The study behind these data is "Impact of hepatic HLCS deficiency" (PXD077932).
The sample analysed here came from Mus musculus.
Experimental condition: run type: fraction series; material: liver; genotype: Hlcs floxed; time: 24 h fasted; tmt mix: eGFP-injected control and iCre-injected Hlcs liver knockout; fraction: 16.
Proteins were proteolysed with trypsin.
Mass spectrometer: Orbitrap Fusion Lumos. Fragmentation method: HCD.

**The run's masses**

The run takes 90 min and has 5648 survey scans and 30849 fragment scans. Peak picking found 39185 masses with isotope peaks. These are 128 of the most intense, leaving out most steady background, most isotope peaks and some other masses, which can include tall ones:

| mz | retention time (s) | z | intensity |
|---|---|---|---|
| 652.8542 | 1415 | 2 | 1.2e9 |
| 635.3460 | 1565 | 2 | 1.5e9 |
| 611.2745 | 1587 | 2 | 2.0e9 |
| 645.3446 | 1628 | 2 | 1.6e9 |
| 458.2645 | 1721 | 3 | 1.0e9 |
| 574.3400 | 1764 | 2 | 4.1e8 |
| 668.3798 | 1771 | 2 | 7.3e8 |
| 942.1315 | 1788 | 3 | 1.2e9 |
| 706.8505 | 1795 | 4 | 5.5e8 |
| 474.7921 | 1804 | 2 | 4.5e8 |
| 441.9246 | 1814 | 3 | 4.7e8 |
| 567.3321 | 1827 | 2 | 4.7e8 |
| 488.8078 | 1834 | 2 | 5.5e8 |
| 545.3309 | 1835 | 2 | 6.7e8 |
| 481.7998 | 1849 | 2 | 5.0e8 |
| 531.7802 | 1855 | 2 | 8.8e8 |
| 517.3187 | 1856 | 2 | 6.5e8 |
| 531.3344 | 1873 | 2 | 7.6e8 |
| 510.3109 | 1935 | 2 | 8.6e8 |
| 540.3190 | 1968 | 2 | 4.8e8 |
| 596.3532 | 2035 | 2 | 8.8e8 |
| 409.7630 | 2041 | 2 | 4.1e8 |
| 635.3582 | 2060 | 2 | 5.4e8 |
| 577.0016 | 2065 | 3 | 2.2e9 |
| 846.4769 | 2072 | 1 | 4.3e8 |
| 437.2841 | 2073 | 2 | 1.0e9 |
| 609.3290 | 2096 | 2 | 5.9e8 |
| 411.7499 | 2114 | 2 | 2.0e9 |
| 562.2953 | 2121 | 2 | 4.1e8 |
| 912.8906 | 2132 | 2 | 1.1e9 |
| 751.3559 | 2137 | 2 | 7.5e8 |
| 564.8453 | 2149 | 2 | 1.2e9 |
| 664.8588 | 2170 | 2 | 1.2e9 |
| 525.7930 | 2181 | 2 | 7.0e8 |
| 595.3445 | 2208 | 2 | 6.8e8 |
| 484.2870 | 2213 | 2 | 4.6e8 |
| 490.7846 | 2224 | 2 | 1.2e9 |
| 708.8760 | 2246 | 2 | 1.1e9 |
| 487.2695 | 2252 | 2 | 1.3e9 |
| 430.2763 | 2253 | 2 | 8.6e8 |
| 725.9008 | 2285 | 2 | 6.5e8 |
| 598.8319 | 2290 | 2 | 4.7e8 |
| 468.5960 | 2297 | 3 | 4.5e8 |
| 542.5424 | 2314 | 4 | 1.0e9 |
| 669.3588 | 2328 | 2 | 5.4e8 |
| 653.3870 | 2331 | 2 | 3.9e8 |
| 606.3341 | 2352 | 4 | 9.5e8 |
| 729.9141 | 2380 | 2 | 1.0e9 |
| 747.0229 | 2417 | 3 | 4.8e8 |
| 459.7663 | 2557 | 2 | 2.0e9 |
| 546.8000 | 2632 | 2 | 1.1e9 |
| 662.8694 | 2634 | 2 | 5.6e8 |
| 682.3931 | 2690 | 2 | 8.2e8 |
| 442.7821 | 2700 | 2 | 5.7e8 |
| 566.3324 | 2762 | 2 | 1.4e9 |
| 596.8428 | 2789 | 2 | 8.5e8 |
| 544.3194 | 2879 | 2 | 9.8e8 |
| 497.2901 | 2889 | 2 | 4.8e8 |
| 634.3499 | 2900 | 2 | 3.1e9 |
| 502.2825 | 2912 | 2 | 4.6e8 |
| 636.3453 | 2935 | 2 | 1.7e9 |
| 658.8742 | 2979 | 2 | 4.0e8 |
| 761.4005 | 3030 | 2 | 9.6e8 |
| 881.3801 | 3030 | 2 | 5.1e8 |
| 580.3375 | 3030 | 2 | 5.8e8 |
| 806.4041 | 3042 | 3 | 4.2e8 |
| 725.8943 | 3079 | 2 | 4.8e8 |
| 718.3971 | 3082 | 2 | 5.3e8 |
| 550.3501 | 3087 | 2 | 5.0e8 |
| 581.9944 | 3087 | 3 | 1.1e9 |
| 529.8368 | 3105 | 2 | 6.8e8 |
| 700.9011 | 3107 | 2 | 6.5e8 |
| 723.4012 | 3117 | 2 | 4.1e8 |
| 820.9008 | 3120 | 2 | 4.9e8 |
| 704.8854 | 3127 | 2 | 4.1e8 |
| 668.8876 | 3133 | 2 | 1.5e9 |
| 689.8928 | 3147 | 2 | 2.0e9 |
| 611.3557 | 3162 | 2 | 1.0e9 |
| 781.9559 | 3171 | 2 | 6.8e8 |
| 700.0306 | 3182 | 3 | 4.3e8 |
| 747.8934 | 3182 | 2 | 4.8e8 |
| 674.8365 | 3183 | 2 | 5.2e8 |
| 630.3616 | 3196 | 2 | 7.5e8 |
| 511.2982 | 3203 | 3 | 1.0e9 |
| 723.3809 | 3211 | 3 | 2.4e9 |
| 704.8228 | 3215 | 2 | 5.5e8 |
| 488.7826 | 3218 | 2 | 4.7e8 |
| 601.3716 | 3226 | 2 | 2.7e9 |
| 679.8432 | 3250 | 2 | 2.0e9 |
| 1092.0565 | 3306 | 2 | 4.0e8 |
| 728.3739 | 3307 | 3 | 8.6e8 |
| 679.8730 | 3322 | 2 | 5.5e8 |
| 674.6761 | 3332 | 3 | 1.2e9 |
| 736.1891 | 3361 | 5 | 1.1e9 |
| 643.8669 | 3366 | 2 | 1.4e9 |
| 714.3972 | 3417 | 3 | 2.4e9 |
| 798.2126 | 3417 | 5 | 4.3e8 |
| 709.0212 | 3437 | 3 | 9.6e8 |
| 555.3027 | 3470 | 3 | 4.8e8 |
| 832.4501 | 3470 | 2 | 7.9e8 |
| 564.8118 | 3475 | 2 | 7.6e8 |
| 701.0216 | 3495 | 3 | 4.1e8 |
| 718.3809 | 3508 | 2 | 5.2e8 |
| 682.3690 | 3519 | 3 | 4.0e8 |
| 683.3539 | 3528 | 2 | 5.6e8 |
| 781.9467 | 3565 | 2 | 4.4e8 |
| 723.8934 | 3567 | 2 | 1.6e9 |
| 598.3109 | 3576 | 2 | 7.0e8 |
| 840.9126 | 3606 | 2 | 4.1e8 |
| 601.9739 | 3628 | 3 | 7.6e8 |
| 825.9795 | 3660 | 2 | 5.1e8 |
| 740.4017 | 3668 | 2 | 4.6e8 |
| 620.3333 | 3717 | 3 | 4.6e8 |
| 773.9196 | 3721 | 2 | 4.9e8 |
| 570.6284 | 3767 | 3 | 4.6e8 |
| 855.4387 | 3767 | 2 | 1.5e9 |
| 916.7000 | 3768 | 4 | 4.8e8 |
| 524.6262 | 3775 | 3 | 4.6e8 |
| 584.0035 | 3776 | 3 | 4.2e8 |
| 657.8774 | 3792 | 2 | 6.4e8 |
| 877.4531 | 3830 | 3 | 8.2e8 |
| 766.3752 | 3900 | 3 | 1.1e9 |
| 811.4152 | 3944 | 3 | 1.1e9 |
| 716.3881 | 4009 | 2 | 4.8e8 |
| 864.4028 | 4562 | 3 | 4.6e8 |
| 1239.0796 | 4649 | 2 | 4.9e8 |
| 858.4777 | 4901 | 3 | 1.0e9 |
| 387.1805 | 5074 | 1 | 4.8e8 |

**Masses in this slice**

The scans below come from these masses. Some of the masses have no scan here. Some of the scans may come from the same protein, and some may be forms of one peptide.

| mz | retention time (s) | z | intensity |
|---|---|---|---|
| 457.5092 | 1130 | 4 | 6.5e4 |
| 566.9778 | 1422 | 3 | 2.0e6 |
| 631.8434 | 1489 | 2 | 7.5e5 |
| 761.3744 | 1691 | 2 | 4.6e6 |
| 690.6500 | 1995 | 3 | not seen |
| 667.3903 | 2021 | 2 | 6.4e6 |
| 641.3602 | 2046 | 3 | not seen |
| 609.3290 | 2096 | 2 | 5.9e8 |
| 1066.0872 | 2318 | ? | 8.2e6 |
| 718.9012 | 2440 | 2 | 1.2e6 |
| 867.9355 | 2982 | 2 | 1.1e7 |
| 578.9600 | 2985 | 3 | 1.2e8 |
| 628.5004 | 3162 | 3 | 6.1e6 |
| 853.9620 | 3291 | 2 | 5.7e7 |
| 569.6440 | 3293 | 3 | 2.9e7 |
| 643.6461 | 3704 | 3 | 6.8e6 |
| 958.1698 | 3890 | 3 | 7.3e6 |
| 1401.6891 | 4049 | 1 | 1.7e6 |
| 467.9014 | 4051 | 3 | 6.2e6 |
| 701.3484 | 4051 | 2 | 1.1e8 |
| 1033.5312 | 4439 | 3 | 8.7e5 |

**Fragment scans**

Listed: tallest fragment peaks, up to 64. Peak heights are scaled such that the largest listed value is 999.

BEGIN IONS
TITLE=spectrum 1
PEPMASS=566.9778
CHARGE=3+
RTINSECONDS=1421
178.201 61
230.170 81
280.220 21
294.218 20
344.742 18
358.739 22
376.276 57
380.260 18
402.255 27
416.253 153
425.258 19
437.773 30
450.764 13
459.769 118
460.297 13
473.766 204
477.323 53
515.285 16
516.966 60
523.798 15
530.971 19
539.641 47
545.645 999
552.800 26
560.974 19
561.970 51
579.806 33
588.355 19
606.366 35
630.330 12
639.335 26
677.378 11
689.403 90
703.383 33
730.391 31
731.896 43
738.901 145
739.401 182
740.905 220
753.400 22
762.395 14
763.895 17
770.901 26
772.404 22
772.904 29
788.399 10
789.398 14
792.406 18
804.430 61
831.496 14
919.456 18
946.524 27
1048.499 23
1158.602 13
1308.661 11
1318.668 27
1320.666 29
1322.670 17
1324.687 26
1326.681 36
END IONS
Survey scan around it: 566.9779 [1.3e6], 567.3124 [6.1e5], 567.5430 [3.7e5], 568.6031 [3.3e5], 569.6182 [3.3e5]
Fragment assignments: 376.276 = y1 +K(+229.16), 477.323 = y2 +T, 606.366 = y3 +E, 753.400 = y4 +M(+15.99), 294.218 = b1^2 +(+229.16)-K(+229.16), 358.739 = b2^2 +E, 831.496 = b3 +D, 416.253 = b3^2, 946.524 = b4 +D, 473.766 = b4^2, 460.297 = y2-NH3, 588.355 = y3-H2O, 689.403 = y4-CH4SO, 804.430 = y5-CH4SO, 919.456 = y6-CH4SO, 1048.499 = y7-CH4SO, 1158.602 = b6-CH4SO, 545.645 = p-CH4SO^3, 560.974 = p-H2O^3, 230.170 = intact tag
Proposed peptide: (+229.16)-K(+229.16)EDDM(+15.99)ETK(+229.16) [99%]
From: Protein phosphatase methylesterase 1 (Ppme1, Q8BVQ5)

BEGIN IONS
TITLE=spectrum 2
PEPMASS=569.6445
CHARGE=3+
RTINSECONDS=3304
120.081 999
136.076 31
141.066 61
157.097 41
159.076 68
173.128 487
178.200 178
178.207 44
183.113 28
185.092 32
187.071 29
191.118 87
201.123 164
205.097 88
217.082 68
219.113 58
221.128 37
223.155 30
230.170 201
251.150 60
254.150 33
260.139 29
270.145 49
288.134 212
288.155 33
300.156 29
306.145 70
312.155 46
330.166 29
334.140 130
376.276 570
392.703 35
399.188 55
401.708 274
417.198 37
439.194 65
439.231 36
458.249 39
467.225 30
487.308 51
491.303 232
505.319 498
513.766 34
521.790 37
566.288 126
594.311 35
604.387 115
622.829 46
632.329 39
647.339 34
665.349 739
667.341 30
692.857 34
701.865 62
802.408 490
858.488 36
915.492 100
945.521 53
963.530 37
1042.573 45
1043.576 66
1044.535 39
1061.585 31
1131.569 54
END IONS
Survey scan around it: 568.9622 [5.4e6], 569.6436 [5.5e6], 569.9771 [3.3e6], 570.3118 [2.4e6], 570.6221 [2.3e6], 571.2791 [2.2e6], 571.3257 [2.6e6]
Fragment assignments: 376.276 = y1 +K(+229.16), 505.319 = y2 +E, 604.387 = y3 +V, 963.530 = y8, 201.123 = b2 +TV, 647.339 = b6, 487.308 = y2-H2O, 858.488 = y7-H2O, 945.521 = y8-H2O, 1042.573 = y9-H2O, 521.790 = y9-H2O^2, 183.113 = b2-H2O, 173.128 = a2, 141.066 = int(GT-H2O), 157.097 = int(PS-CO), 159.076 = int(GT), 185.092 = int(PS), 187.071 = int(GE), 205.097 = int(FG), 300.156 = int(GEL), 312.155 = int(TVE-H2O), 330.166 = int(TVE), 334.140 = int(FGE), 120.081 = imm F, 230.170 = intact tag
Proposed peptide: TVFGELPSGGGTVEK(+229.16) [85%]
From: Galactose mutarotase (Galm, Q8K157)

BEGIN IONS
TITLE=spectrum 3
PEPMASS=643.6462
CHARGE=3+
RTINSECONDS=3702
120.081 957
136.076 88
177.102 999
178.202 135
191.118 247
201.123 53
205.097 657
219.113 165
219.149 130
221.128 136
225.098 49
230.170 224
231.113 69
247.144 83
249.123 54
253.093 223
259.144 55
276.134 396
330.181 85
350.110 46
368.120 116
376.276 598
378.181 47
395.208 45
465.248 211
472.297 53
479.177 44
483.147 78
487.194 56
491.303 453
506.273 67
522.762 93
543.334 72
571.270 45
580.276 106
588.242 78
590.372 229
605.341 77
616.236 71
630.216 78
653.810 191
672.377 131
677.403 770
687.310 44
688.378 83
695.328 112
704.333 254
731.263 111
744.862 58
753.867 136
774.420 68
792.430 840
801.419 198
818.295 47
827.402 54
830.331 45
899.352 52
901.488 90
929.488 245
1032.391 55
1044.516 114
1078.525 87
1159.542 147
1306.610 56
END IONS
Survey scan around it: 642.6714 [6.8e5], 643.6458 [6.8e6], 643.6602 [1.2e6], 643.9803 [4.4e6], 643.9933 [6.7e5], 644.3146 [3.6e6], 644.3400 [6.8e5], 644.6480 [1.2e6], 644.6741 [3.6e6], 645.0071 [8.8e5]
Fragment assignments: 376.276 = y1 +K(+229.16), 491.303 = y2 +D, 590.372 = y3 +V, 677.403 = y4 +S, 792.430 = y5 +D, 929.488 = y6 +H, 465.248 = y6^2, 1044.516 = y7 +D, 522.762 = y7^2, 1159.542 = y8 +D, 580.276 = y8^2, 1306.610 = y9 +F, 653.810 = y9^2, 704.333 = y10^2 +T, 753.867 = y11^2 +V, 827.402 = y12^2 +F, 205.097 = b2 +GF, 276.134 = b3 +A, 774.420 = y5-H2O, 571.270 = y8-H2O^2, 695.328 = y10-H2O^2, 744.862 = y11-H2O^2, 177.102 = a2, 191.118 = int(FA-CO), 201.123 = int(VT), 219.113 = int(FA), 219.149 = int(FV-CO), 221.128 = int(TF-CO), 225.098 = int(DH-CO), 231.113 = int(TF-H2O), 247.144 = int(FV), 249.123 = int(TF), 253.093 = int(DH), 368.120 = int(DDH), 479.177 = int(TFDD), 483.147 = int(DDHD), 120.081 = imm F, 230.170 = intact tag
Proposed peptide: GFAFVTFDDHDSVDK(+229.16) [99%]
From: Heterogeneous nuclear ribonucleoprotein A1 (Hnrnpa1, P49312)

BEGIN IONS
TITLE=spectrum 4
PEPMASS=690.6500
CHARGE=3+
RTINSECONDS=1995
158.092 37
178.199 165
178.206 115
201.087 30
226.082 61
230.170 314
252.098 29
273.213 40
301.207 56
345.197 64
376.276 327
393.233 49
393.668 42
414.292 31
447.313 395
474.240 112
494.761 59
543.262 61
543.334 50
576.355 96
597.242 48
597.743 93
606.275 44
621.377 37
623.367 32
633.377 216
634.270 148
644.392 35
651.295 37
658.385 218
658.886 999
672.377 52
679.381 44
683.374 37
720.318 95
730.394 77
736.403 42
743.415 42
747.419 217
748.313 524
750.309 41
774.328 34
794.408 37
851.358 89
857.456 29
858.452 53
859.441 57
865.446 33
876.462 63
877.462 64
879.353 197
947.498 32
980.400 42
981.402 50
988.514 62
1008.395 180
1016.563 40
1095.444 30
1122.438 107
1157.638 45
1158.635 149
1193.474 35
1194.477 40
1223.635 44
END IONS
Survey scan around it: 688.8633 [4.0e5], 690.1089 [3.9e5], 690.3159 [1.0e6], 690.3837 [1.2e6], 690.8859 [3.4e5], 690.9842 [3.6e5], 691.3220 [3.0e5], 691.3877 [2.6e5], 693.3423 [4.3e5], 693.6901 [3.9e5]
Fragment assignments: 376.276 = y1 +K(+229.16), 447.313 = y2 +A, 576.355 = y3 +E, 633.377 = y4 +G, 747.419 = y5 +N, 876.462 = y6 +E, 947.498 = y7 +A, 345.197 = b1 +(+229.16)-D, 474.240 = b2 +E, 634.270 = b3 +C(+57.02), 748.313 = b4 +N, 879.353 = b5 +M, 1008.395 = b6 +E, 1122.438 = b7 +N, 1193.474 = b8 +A, 730.394 = y5-NH3, 858.452 = y6-H2O, 859.441 = y6-NH3, 606.275 = a3, 720.318 = a4, 851.358 = a5, 980.400 = a6, 201.087 = int(AE), 230.170 = intact tag, 877.462 = y6 iso1, 981.402 = a6 iso1, 1194.477 = b8 iso1
Proposed peptide: (+229.16)-DEC(+57.02)NMENAENGEAK(+229.16) selected as M+1 [99%]
From: High mobility group nucleosome-binding domain-containing protein 5 (Hmgn5, Q9JL35)

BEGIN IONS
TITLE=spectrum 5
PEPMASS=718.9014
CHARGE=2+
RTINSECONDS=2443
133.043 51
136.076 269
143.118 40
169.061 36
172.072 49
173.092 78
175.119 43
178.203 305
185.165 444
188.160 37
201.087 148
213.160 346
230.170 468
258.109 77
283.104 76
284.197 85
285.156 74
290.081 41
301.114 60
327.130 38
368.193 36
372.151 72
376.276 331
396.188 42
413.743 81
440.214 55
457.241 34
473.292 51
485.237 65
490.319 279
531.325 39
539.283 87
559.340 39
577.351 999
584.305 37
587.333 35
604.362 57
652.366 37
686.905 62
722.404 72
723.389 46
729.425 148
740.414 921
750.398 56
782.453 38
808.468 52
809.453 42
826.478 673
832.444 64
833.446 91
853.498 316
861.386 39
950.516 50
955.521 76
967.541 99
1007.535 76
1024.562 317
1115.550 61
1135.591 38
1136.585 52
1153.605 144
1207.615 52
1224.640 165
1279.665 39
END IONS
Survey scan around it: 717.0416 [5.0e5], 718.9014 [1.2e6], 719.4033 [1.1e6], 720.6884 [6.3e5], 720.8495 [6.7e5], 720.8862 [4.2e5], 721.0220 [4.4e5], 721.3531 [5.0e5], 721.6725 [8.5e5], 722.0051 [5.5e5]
Fragment assignments: 376.276 = y1 +K(+229.16), 490.319 = y2 +N, 577.351 = y3 +S, 740.414 = y4 +Y, 853.498 = y5 +L, 967.541 = y6 +N, 1024.562 = y7 +G, 1153.605 = y8 +E, 1224.640 = y9 +A, 213.160 = b2 +LV, 284.197 = b3 +A, 584.305 = b6 +EGN, 473.292 = y2-NH3, 559.340 = y3-H2O, 722.404 = y4-H2O, 723.389 = y4-NH3, 950.516 = y6-NH3, 1007.535 = y7-NH3, 1135.591 = y8-H2O, 1136.585 = y8-NH3, 1207.615 = y9-NH3, 185.165 = a2, 172.072 = int(GN), 173.092 = int(AE-CO), 201.087 = int(AE), 258.109 = int(AEG), 283.104 = int(EGN-H2O), 285.156 = int(GNL), 301.114 = int(EGN), 372.151 = int(AEGN), 136.076 = imm Y, 230.170 = intact tag
Proposed peptide: LVAEGNLYSNK(+229.16) [99%]
From: Spectrin beta chain, erythrocytic (Sptb, P15508)

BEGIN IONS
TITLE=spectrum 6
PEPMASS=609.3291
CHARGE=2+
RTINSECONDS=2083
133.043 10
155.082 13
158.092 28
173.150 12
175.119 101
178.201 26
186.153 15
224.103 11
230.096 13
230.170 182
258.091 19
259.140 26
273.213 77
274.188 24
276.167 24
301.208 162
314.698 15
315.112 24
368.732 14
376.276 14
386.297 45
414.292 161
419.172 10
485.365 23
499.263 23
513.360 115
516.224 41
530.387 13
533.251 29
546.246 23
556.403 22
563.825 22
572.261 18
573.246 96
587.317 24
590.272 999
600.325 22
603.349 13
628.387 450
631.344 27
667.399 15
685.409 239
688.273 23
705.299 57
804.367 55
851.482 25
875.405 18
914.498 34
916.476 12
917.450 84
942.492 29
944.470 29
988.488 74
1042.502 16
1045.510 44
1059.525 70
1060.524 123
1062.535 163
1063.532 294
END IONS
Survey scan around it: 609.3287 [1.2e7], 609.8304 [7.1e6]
Fragment assignments: 175.119 = y1 +R, 276.167 = y2 +T, 533.251 = y4 +PC(+57.02), 590.272 = y5 +G, 705.299 = y6 +D, 804.367 = y7 +V, 917.450 = y8 +L, 301.208 = b1 +(+229.16)-A, 414.292 = b2 +L, 513.360 = b3 +V, 628.387 = b4 +D, 685.409 = b5 +G, 942.492 = b7 +PC(+57.02), 158.092 = y1-NH3, 259.140 = y2-NH3, 419.172 = y3-NH3, 516.224 = y4-NH3, 572.261 = y5-H2O, 573.246 = y5-NH3, 688.273 = y6-NH3, 667.399 = b5-H2O, 273.213 = a1, 386.297 = a2, 485.365 = a3, 914.498 = a7, 600.325 = p-H2O^2, 155.082 = int(GP), 230.096 = int(PC(+57.02)-CO), 258.091 = int(PC(+57.02)), 315.112 = int(GPC(+57.02)), 133.043 = imm C(cam), 230.170 = intact tag
Proposed peptide: (+229.16)-ALVDGPC(+57.02)TR [99%]
From: Large ribosomal subunit protein eL14 (Rpl14, Q9CR57)

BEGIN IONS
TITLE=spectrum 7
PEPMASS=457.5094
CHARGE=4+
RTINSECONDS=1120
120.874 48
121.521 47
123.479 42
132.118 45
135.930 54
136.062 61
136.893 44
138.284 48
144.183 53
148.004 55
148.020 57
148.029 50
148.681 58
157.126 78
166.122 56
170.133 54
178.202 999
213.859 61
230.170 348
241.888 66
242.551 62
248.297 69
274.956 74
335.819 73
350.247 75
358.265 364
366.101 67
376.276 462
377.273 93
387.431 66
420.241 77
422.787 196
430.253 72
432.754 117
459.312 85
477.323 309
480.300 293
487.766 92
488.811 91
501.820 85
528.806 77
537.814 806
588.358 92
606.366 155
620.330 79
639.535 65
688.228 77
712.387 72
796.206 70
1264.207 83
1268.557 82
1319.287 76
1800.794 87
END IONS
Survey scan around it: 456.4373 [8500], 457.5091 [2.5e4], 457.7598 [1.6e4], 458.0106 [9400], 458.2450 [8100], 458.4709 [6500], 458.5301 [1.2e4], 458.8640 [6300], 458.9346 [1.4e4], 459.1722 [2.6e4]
Compared with scan 1, the neutral mass is about 128.10 Da heavier. Shared peaks include scan 1's y1, y2 and y3. Shifted by that mass, divided by the ion's charge: scan 1's b2^2 to 422.787 (b3^2 here), b3^2 to 480.300 (b4^2 here), b4^2 to 537.814 (b5^2 here).
Fragment assignments: 376.276 = y1 +K(+229.16), 477.323 = y2 +T, 606.366 = y3 +E, 358.265 = b1 +(+229.16)-K, 422.787 = b3^2 +K(+229.16)E, 480.300 = b4^2 +D, 537.814 = b5^2 +D, 459.312 = y2-H2O, 588.358 = y3-H2O, 528.806 = b5-H2O^2, 230.170 = intact tag
Proposed peptide: (+229.16)-KK(+229.16)EDDM(+15.99)ETK(+229.16) [95%]
From: Protein phosphatase methylesterase 1 (Ppme1, Q8BVQ5)

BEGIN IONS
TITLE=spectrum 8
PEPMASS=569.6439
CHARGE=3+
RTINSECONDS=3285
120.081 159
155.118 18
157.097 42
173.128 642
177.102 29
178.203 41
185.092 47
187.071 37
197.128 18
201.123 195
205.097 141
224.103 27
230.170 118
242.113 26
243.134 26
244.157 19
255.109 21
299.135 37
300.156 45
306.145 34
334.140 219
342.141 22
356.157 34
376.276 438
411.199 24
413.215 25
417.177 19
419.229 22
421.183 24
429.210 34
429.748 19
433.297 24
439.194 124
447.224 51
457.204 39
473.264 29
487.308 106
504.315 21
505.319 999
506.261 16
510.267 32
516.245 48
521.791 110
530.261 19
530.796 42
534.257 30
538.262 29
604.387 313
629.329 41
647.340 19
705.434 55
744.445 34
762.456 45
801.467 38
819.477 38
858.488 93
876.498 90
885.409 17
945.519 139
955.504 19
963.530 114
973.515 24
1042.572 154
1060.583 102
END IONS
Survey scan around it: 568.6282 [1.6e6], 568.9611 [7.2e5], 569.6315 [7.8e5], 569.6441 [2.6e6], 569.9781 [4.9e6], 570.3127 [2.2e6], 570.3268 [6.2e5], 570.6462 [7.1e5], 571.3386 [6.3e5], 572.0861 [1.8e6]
Same precursor as scan 2 and at about the same time. Shared peaks include scan 2's b2, b6, y1, y2, y3 and y8.
Fragment assignments: 376.276 = y1 +K(+229.16), 505.319 = y2 +E, 604.387 = y3 +V, 705.434 = y4 +T, 762.456 = y5 +G, 819.477 = y6 +G, 876.498 = y7 +G, 963.530 = y8 +S, 1060.583 = y9 +P, 530.796 = y9^2, 201.123 = b2 +TV, 534.257 = b5 +FGE, 647.340 = b6 +L, 487.308 = y2-H2O, 244.157 = y2-H2O^2, 744.445 = y5-H2O, 801.467 = y6-H2O, 858.488 = y7-H2O, 429.748 = y7-H2O^2, 945.519 = y8-H2O, 473.264 = y8-H2O^2, 1042.572 = y9-H2O, 521.791 = y9-H2O^2, 516.245 = b5-H2O, 629.329 = b6-H2O, 173.128 = a2, 506.261 = a5, 157.097 = int(PS-CO), 177.102 = int(FG-CO), 185.092 = int(PS), 187.071 = int(GE), 205.097 = int(FG), 224.103 = int(PSG-H2O), 242.113 = int(PSG), 243.134 = int(EL), 299.135 = int(PSGG), 300.156 = int(GEL), 334.140 = int(FGE), 356.157 = int(PSGGG), 447.224 = int(FGEL), 457.204 = int(PSGGGT), 120.081 = imm F, 230.170 = intact tag
Proposed peptide: TVFGELPSGGGTVEK(+229.16) [99%]
From: Galactose mutarotase (Galm, Q8K157)

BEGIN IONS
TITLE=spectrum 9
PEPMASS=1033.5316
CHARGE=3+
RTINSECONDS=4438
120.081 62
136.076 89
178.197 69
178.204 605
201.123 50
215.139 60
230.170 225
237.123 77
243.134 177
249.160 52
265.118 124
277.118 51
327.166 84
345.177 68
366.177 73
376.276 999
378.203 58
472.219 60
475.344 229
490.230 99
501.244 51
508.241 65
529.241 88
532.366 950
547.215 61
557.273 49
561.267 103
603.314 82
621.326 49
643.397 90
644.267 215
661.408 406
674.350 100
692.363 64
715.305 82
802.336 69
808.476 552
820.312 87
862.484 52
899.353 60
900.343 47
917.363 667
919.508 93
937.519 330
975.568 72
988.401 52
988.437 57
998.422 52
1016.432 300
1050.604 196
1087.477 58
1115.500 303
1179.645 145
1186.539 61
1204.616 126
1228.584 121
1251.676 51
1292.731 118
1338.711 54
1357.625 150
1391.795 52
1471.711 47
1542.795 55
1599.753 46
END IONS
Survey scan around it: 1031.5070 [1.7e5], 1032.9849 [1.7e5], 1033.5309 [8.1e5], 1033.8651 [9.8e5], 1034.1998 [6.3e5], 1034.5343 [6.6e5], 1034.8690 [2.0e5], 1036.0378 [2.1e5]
Fragment assignments: 376.276 = y1 +K(+229.16), 475.344 = y2 +V, 532.366 = y3 +G, 661.408 = y4 +E, 808.476 = y5 +F, 937.519 = y6 +E, 1050.604 = y7 +L, 1179.645 = y8 +E, 1292.731 = y9 +L, 1391.795 = y10 +V, 345.177 = b4, 508.241 = b5 +Y, 621.326 = b6 +I, 692.363 = b7 +A, 643.397 = y4-H2O, 919.508 = y6-H2O, 327.166 = b4-H2O, 490.230 = b5-H2O, 603.314 = b6-H2O, 674.350 = b7-H2O, 201.123 = int(VT), 215.139 = int(LE-CO), 237.123 = int(TY-CO), 243.134 = int(LE), 265.118 = int(TY), 277.118 = int(EF), 366.177 = int(PPGN), 378.203 = int(TYI), 529.241 = int(PPGNY), 547.215 = int(PGNYD), 644.267 = int(PPGNYD), 120.081 = imm F, 136.076 = imm Y, 230.170 = intact tag
Proposed peptide: GSVTYIAPPGNYDASDVVLELEFEGVK(+229.16) [99%]
From: V-type proton ATPase catalytic subunit A (Atp6v1a, P50516)

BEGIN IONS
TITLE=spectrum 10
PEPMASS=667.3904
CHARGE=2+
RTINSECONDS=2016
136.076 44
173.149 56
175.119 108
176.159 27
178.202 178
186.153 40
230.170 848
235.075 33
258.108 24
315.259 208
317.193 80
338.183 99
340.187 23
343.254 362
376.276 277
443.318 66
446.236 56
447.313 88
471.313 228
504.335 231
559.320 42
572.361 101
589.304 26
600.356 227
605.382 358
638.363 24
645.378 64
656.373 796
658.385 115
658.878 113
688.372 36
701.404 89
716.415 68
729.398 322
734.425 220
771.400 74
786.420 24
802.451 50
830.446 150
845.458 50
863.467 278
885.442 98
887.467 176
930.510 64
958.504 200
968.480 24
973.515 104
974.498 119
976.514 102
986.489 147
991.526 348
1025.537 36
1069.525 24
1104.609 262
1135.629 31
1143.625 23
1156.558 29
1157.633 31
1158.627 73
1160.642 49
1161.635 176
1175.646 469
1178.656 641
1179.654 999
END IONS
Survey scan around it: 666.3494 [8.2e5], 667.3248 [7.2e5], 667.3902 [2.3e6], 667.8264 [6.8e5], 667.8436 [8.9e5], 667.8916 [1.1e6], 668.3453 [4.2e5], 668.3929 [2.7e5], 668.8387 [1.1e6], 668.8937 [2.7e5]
Fragment assignments: 376.276 = y1 +K(+229.16), 447.313 = y2 +A, 504.335 = y3 +G, 605.382 = y4 +T, 734.425 = y5 +E, 863.467 = y6 +E, 991.526 = y7 +Q, 343.254 = b1 +(+229.16)-L, 471.313 = b2 +Q, 600.356 = b3 +E, 729.398 = b4 +E, 830.446 = b5 +T, 887.467 = b6 +G, 958.504 = b7 +A, 716.415 = y5-H2O, 845.458 = y6-H2O, 973.515 = y7-H2O, 974.498 = y7-NH3, 315.259 = a1, 443.318 = a2, 572.361 = a3, 701.404 = a4, 802.451 = a5, 930.510 = a7, 658.385 = p-H2O^2, 658.878 = p-NH3^2, 258.108 = int(QE), 230.170 = intact tag
Proposed peptide: (+229.16)-LQEETGAK(+229.16) [99%]
From: KH domain-containing, RNA-binding, signal transduction-associated protein 1 (Khdrbs1, Q60749) (or a close relative)

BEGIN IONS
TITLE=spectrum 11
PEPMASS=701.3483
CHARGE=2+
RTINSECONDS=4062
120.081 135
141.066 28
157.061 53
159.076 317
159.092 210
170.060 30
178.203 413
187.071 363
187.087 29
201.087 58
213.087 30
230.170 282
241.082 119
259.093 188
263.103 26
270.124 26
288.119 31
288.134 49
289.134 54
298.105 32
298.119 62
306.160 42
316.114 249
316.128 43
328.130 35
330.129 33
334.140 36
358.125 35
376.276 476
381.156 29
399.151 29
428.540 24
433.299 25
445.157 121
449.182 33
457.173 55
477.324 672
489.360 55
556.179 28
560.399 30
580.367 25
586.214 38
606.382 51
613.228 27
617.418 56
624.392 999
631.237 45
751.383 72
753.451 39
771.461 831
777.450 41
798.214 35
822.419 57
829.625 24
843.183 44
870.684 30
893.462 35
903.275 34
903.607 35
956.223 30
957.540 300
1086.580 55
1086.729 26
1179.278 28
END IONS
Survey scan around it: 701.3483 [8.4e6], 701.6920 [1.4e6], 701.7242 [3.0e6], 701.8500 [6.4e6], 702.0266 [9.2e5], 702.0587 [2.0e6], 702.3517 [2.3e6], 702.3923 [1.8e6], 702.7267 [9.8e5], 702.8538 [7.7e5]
Fragment assignments: 376.276 = y1 +K(+229.16), 477.324 = y2 +T, 624.392 = y3 +F, 771.461 = y4 +F, 957.540 = y5 +W, 1086.580 = y6 +E, 187.071 = b2 +DA, 316.114 = b3 +E, 445.157 = b4 +E, 631.237 = b5 +W, 606.382 = y3-H2O, 753.451 = y4-H2O, 298.105 = b3-H2O, 613.228 = b5-H2O, 159.076 = a2, 288.119 = a3, 201.087 = int(AE), 241.082 = int(EE-H2O), 259.093 = int(EE), 288.134 = int(EW-CO), 298.119 = int(EW-H2O), 316.128 = int(EW), 330.129 = int(AEE), 120.081 = imm F, 159.092 = imm W, 230.170 = intact tag
Proposed peptide: DAEEWFFTK(+229.16) [99%]
From: Keratin, type I cytoskeletal 14 (KRT14, P02533, Homo sapiens) (or a close relative), a common contaminant

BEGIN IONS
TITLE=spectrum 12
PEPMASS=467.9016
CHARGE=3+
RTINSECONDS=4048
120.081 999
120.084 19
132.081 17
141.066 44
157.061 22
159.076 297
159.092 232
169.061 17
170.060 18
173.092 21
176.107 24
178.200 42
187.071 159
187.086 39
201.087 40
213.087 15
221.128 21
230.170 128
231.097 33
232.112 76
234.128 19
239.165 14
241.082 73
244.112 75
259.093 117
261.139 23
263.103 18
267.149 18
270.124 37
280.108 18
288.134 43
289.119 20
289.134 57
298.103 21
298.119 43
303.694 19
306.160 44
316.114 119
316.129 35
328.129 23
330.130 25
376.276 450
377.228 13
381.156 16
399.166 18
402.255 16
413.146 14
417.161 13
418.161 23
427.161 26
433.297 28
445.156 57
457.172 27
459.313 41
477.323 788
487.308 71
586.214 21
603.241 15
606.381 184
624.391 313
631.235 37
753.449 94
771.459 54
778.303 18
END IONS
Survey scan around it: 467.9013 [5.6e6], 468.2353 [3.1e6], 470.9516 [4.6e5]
The same neutral mass as scan 11, in a different charge state and at about the same time. Shared peaks include that scan's b2, b3, b4, b5, y1, y2, y3 and y4.
Fragment assignments: 376.276 = y1 +K(+229.16), 477.323 = y2 +T, 239.165 = y2^2, 624.391 = y3 +F, 771.459 = y4 +F, 187.071 = b2 +DA, 316.114 = b3 +E, 445.156 = b4 +E, 631.235 = b5 +W, 778.303 = b6 +F, 459.313 = y2-H2O, 606.381 = y3-H2O, 303.694 = y3-H2O^2, 753.449 = y4-H2O, 377.228 = y4-H2O^2, 169.061 = b2-H2O, 298.103 = b3-H2O, 159.076 = a2, 417.161 = a4, 603.241 = a5, 173.092 = int(AE-CO), 201.087 = int(AE), 231.097 = int(EE-CO), 241.082 = int(EE-H2O), 259.093 = int(EE), 288.134 = int(EW-CO), 298.119 = int(EW-H2O), 316.129 = int(EW), 330.130 = int(AEE), 120.081 = imm F, 159.092 = imm W, 230.170 = intact tag
Proposed peptide: DAEEWFFTK(+229.16) [99%]
From: Keratin, type I cytoskeletal 14 (KRT14, P02533, Homo sapiens) (or a close relative), a common contaminant

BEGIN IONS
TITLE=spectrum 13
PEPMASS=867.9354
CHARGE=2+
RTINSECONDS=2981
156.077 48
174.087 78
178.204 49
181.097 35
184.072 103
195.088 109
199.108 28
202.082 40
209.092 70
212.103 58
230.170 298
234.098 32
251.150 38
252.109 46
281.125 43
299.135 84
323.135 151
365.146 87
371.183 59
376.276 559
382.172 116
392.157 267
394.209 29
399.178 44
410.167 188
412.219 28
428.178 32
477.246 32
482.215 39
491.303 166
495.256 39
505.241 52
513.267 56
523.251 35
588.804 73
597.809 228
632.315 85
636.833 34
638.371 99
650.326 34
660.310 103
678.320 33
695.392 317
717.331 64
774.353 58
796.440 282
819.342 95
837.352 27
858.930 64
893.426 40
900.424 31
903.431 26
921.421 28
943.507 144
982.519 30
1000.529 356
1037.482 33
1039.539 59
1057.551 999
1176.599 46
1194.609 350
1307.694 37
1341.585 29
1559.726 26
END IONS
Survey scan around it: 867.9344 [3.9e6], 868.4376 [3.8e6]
Fragment assignments: 376.276 = y1 +K(+229.16), 491.303 = y2 +D, 638.371 = y3 +F, 695.392 = y4 +G, 796.440 = y5 +T, 943.507 = y6 +F, 1000.529 = y7 +G, 1057.551 = y8 +G, 1194.609 = y9 +H, 597.809 = y9^2, 1307.694 = y10 +L, 428.178 = b4, 678.320 = b6 +LH, 982.519 = y7-H2O, 1039.539 = y8-H2O, 1176.599 = y9-H2O, 588.804 = y9-H2O^2, 209.092 = b2-H2O, 323.135 = b3-H2O, 410.167 = b4-H2O, 523.251 = b5-H2O, 660.310 = b6-H2O, 717.331 = b7-H2O, 774.353 = b8-H2O, 921.421 = b9-H2O, 1341.585 = b13-H2O, 199.108 = a2, 650.326 = a6, 858.930 = p-H2O^2, 174.087 = int(NS-CO), 184.072 = int(NS-H2O), 195.088 = int(HG), 202.082 = int(NS), 212.103 = int(PN), 251.150 = int(LH), 252.109 = int(HGG), 281.125 = int(PNS-H2O), 299.135 = int(PNS), 399.178 = int(HGGF), 412.219 = int(PNSL), 230.170 = intact tag
Proposed peptide: EPNSLHGGFTGFDK(+229.16) [99%]
From: Galactose mutarotase (Galm, Q8K157)

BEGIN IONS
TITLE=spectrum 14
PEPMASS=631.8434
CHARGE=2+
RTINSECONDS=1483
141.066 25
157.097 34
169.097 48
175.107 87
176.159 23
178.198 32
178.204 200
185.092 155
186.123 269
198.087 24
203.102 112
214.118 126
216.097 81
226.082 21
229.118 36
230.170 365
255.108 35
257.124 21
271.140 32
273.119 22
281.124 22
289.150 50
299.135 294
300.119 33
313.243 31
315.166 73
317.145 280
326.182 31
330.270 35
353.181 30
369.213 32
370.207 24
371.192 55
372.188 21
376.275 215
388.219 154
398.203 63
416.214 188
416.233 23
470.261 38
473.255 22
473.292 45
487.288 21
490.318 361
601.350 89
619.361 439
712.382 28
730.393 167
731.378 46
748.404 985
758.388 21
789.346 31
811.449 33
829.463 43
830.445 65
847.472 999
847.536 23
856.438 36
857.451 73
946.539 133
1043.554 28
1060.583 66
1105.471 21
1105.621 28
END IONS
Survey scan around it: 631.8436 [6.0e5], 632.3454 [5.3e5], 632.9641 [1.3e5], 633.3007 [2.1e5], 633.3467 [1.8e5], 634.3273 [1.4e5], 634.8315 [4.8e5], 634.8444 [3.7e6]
Fragment assignments: 376.275 = y1 +K(+229.16), 490.318 = y2 +N, 619.361 = y3 +E, 748.404 = y4 +E, 847.472 = y5 +V, 946.539 = y6 +V, 1060.583 = y7 +N, 203.102 = b2 +TT, 317.145 = b3 +N, 416.214 = b4 +V, 473.292 = y2-NH3, 601.350 = y3-H2O, 730.393 = y4-H2O, 731.378 = y4-NH3, 829.463 = y5-H2O, 830.445 = y5-NH3, 1043.554 = y7-NH3, 185.092 = b2-H2O, 299.135 = b3-H2O, 300.119 = b3-NH3, 398.203 = b4-H2O, 175.107 = a2, 289.150 = a3, 388.219 = a4, 186.123 = int(NV-CO), 198.087 = int(TN-H2O), 214.118 = int(NV), 216.097 = int(TN), 229.118 = int(VE), 315.166 = int(TNV), 230.170 = intact tag
Proposed peptide: TTNVVEENK(+229.16) [99%]
From: High mobility group nucleosome-binding domain-containing protein 5 (Hmgn5, Q9JL35)

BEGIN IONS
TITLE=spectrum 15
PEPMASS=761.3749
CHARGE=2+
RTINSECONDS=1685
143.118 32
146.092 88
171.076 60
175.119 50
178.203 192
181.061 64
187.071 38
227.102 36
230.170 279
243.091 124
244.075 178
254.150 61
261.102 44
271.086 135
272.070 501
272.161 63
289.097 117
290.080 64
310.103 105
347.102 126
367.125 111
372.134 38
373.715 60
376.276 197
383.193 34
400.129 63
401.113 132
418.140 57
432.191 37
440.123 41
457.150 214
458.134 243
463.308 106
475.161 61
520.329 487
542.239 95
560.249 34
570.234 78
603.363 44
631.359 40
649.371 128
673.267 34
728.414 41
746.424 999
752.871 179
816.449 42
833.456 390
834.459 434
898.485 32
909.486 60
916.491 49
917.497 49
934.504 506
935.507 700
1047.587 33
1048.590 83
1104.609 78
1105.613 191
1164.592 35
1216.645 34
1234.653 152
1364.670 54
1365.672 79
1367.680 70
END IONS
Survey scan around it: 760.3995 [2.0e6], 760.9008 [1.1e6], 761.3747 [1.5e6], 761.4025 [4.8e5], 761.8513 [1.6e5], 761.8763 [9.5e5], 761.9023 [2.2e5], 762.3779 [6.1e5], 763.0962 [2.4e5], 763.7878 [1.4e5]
Fragment assignments: 376.276 = y1 +K(+229.16), 463.308 = y2 +S, 520.329 = y3 +G, 649.371 = y4 +E, 746.424 = y5 +P, 833.456 = y6 +S, 934.504 = y7 +T, 1047.587 = y8 +I, 1104.609 = y9 +G, 289.097 = b2 +QC(+57.02), 418.140 = b3 +E, 475.161 = b4 +G, 631.359 = y4-H2O, 728.414 = y5-H2O, 916.491 = y7-H2O, 271.086 = b2-H2O, 272.070 = b2-NH3, 400.129 = b3-H2O, 401.113 = b3-NH3, 457.150 = b4-H2O, 458.134 = b4-NH3, 570.234 = b5-H2O, 261.102 = a2, 187.071 = int(EG), 227.102 = int(PE), 254.150 = int(GIT-H2O), 272.161 = int(GIT), 290.080 = int(C(+57.02)E), 347.102 = int(C(+57.02)EG), 230.170 = intact tag, 917.497 = y7-H2O iso1
Proposed peptide: QC(+57.02)EGITSPEGSK(+229.16) [99%]
From: Protein phosphatase methylesterase 1 (Ppme1, Q8BVQ5)

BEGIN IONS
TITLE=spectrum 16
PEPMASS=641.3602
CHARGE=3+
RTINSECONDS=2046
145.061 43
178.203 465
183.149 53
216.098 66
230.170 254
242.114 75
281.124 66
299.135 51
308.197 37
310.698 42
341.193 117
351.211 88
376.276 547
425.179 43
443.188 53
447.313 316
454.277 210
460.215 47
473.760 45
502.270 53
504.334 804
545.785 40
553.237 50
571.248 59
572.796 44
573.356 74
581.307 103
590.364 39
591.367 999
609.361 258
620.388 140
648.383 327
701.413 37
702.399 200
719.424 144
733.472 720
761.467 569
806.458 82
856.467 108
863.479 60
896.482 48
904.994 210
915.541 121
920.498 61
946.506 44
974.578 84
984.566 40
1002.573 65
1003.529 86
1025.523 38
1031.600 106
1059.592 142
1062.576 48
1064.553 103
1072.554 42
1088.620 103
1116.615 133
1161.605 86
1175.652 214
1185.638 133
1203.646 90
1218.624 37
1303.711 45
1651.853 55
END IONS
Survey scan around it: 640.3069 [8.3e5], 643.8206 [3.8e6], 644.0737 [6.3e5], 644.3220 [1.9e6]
Fragment assignments: 376.276 = y1 +K(+229.16), 447.313 = y2 +A, 504.334 = y3 +G, 591.367 = y4 +S, 719.424 = y5 +Q, 806.458 = y6 +S, 863.479 = y7 +G, 920.498 = y8 +G, 1064.553 = y10 +GS, 1161.605 = y11 +P, 581.307 = y11^2, 856.467 = y16^2, 904.994 = y17^2 +P, 454.277 = b4, 648.383 = b6 +PP, 761.467 = b7 +L, 915.541 = b9 +PG, 1002.573 = b10 +S, 1059.592 = b11 +G, 1116.615 = b12 +G, 1203.646 = b13 +S, 573.356 = y4-H2O, 701.413 = y5-H2O, 702.399 = y5-NH3, 351.211 = y5-H2O^2, 572.796 = y11-NH3^2, 896.482 = y17-NH3^2, 984.566 = b10-H2O, 1185.638 = b13-H2O, 183.149 = a2, 620.388 = a6, 733.472 = a7, 974.578 = a10, 1031.600 = a11, 1088.620 = a12, 1175.652 = a13, 145.061 = int(GS), 216.098 = int(SQ), 242.114 = int(PGS), 299.135 = int(PGSG), 308.197 = int(PPL), 341.193 = int(PSR), 443.188 = int(PGSGGS), 230.170 = intact tag
Proposed peptide: LPSRPPLPGSGGSQSGAK(+229.16) [99%]
From: Protein phosphatase methylesterase 1 (Ppme1, Q8BVQ5)

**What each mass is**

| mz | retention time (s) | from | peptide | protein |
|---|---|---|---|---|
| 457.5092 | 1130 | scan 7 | (+229.16)-KK(+229.16)EDDM(+15.99)ETK(+229.16) | Ppme1 |
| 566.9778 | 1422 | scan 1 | (+229.16)-K(+229.16)EDDM(+15.99)ETK(+229.16) | Ppme1 |
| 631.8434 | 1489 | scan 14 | TTNVVEENK(+229.16) | Hmgn5 |
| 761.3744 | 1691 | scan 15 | QC(+57.02)EGITSPEGSK(+229.16) | Ppme1 |
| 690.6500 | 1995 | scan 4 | (+229.16)-DEC(+57.02)NMENAENGEAK(+229.16) selected as M+1 | Hmgn5 |
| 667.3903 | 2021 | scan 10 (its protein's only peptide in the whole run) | (+229.16)-LQEETGAK(+229.16) | Khdrbs1 (or a close relative) (rests on one peptide) |
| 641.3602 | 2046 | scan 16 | LPSRPPLPGSGGSQSGAK(+229.16) | Ppme1 |
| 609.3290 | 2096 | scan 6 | (+229.16)-ALVDGPC(+57.02)TR | Rpl14 |
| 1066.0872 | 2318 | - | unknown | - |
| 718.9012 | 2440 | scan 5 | LVAEGNLYSNK(+229.16) | Sptb |
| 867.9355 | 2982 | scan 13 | EPNSLHGGFTGFDK(+229.16) | Galm |
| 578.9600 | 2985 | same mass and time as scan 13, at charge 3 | EPNSLHGGFTGFDK(+229.16) | Galm |
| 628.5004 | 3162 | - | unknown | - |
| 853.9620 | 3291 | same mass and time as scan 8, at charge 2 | TVFGELPSGGGTVEK(+229.16) | Galm |
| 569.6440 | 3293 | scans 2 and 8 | TVFGELPSGGGTVEK(+229.16) | Galm |
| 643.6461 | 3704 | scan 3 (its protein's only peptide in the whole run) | GFAFVTFDDHDSVDK(+229.16) | Hnrnpa1 (rests on one peptide) |
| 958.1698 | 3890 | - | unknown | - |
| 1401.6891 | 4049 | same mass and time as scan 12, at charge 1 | DAEEWFFTK(+229.16) | KRT14 of Homo sapiens (or a close relative), a contaminant |
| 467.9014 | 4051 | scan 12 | DAEEWFFTK(+229.16) | KRT14 of Homo sapiens (or a close relative), a contaminant |
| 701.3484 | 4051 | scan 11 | DAEEWFFTK(+229.16) | KRT14 of Homo sapiens (or a close relative), a contaminant |
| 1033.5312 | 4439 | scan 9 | GSVTYIAPPGNYDASDVVLELEFEGVK(+229.16) | Atp6v1a |

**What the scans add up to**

- Scans 1, 7, 15 and 16: 4 peptides of Protein phosphatase methylesterase 1 (Ppme1, Q8BVQ5). These scans cover residues 13-30, 237-248 and 272-280 of its 386 residues.
- Scans 2, 8 and 13: 2 peptides of Galactose mutarotase (Galm, Q8K157). These scans cover residues 7-21 and 102-115 of its 342 residues.
- Scans 4 and 14: 2 peptides of High mobility group nucleosome-binding domain-containing protein 5 (Hmgn5, Q9JL35). These scans cover residues 45-53 and 70-83 of its 406 residues.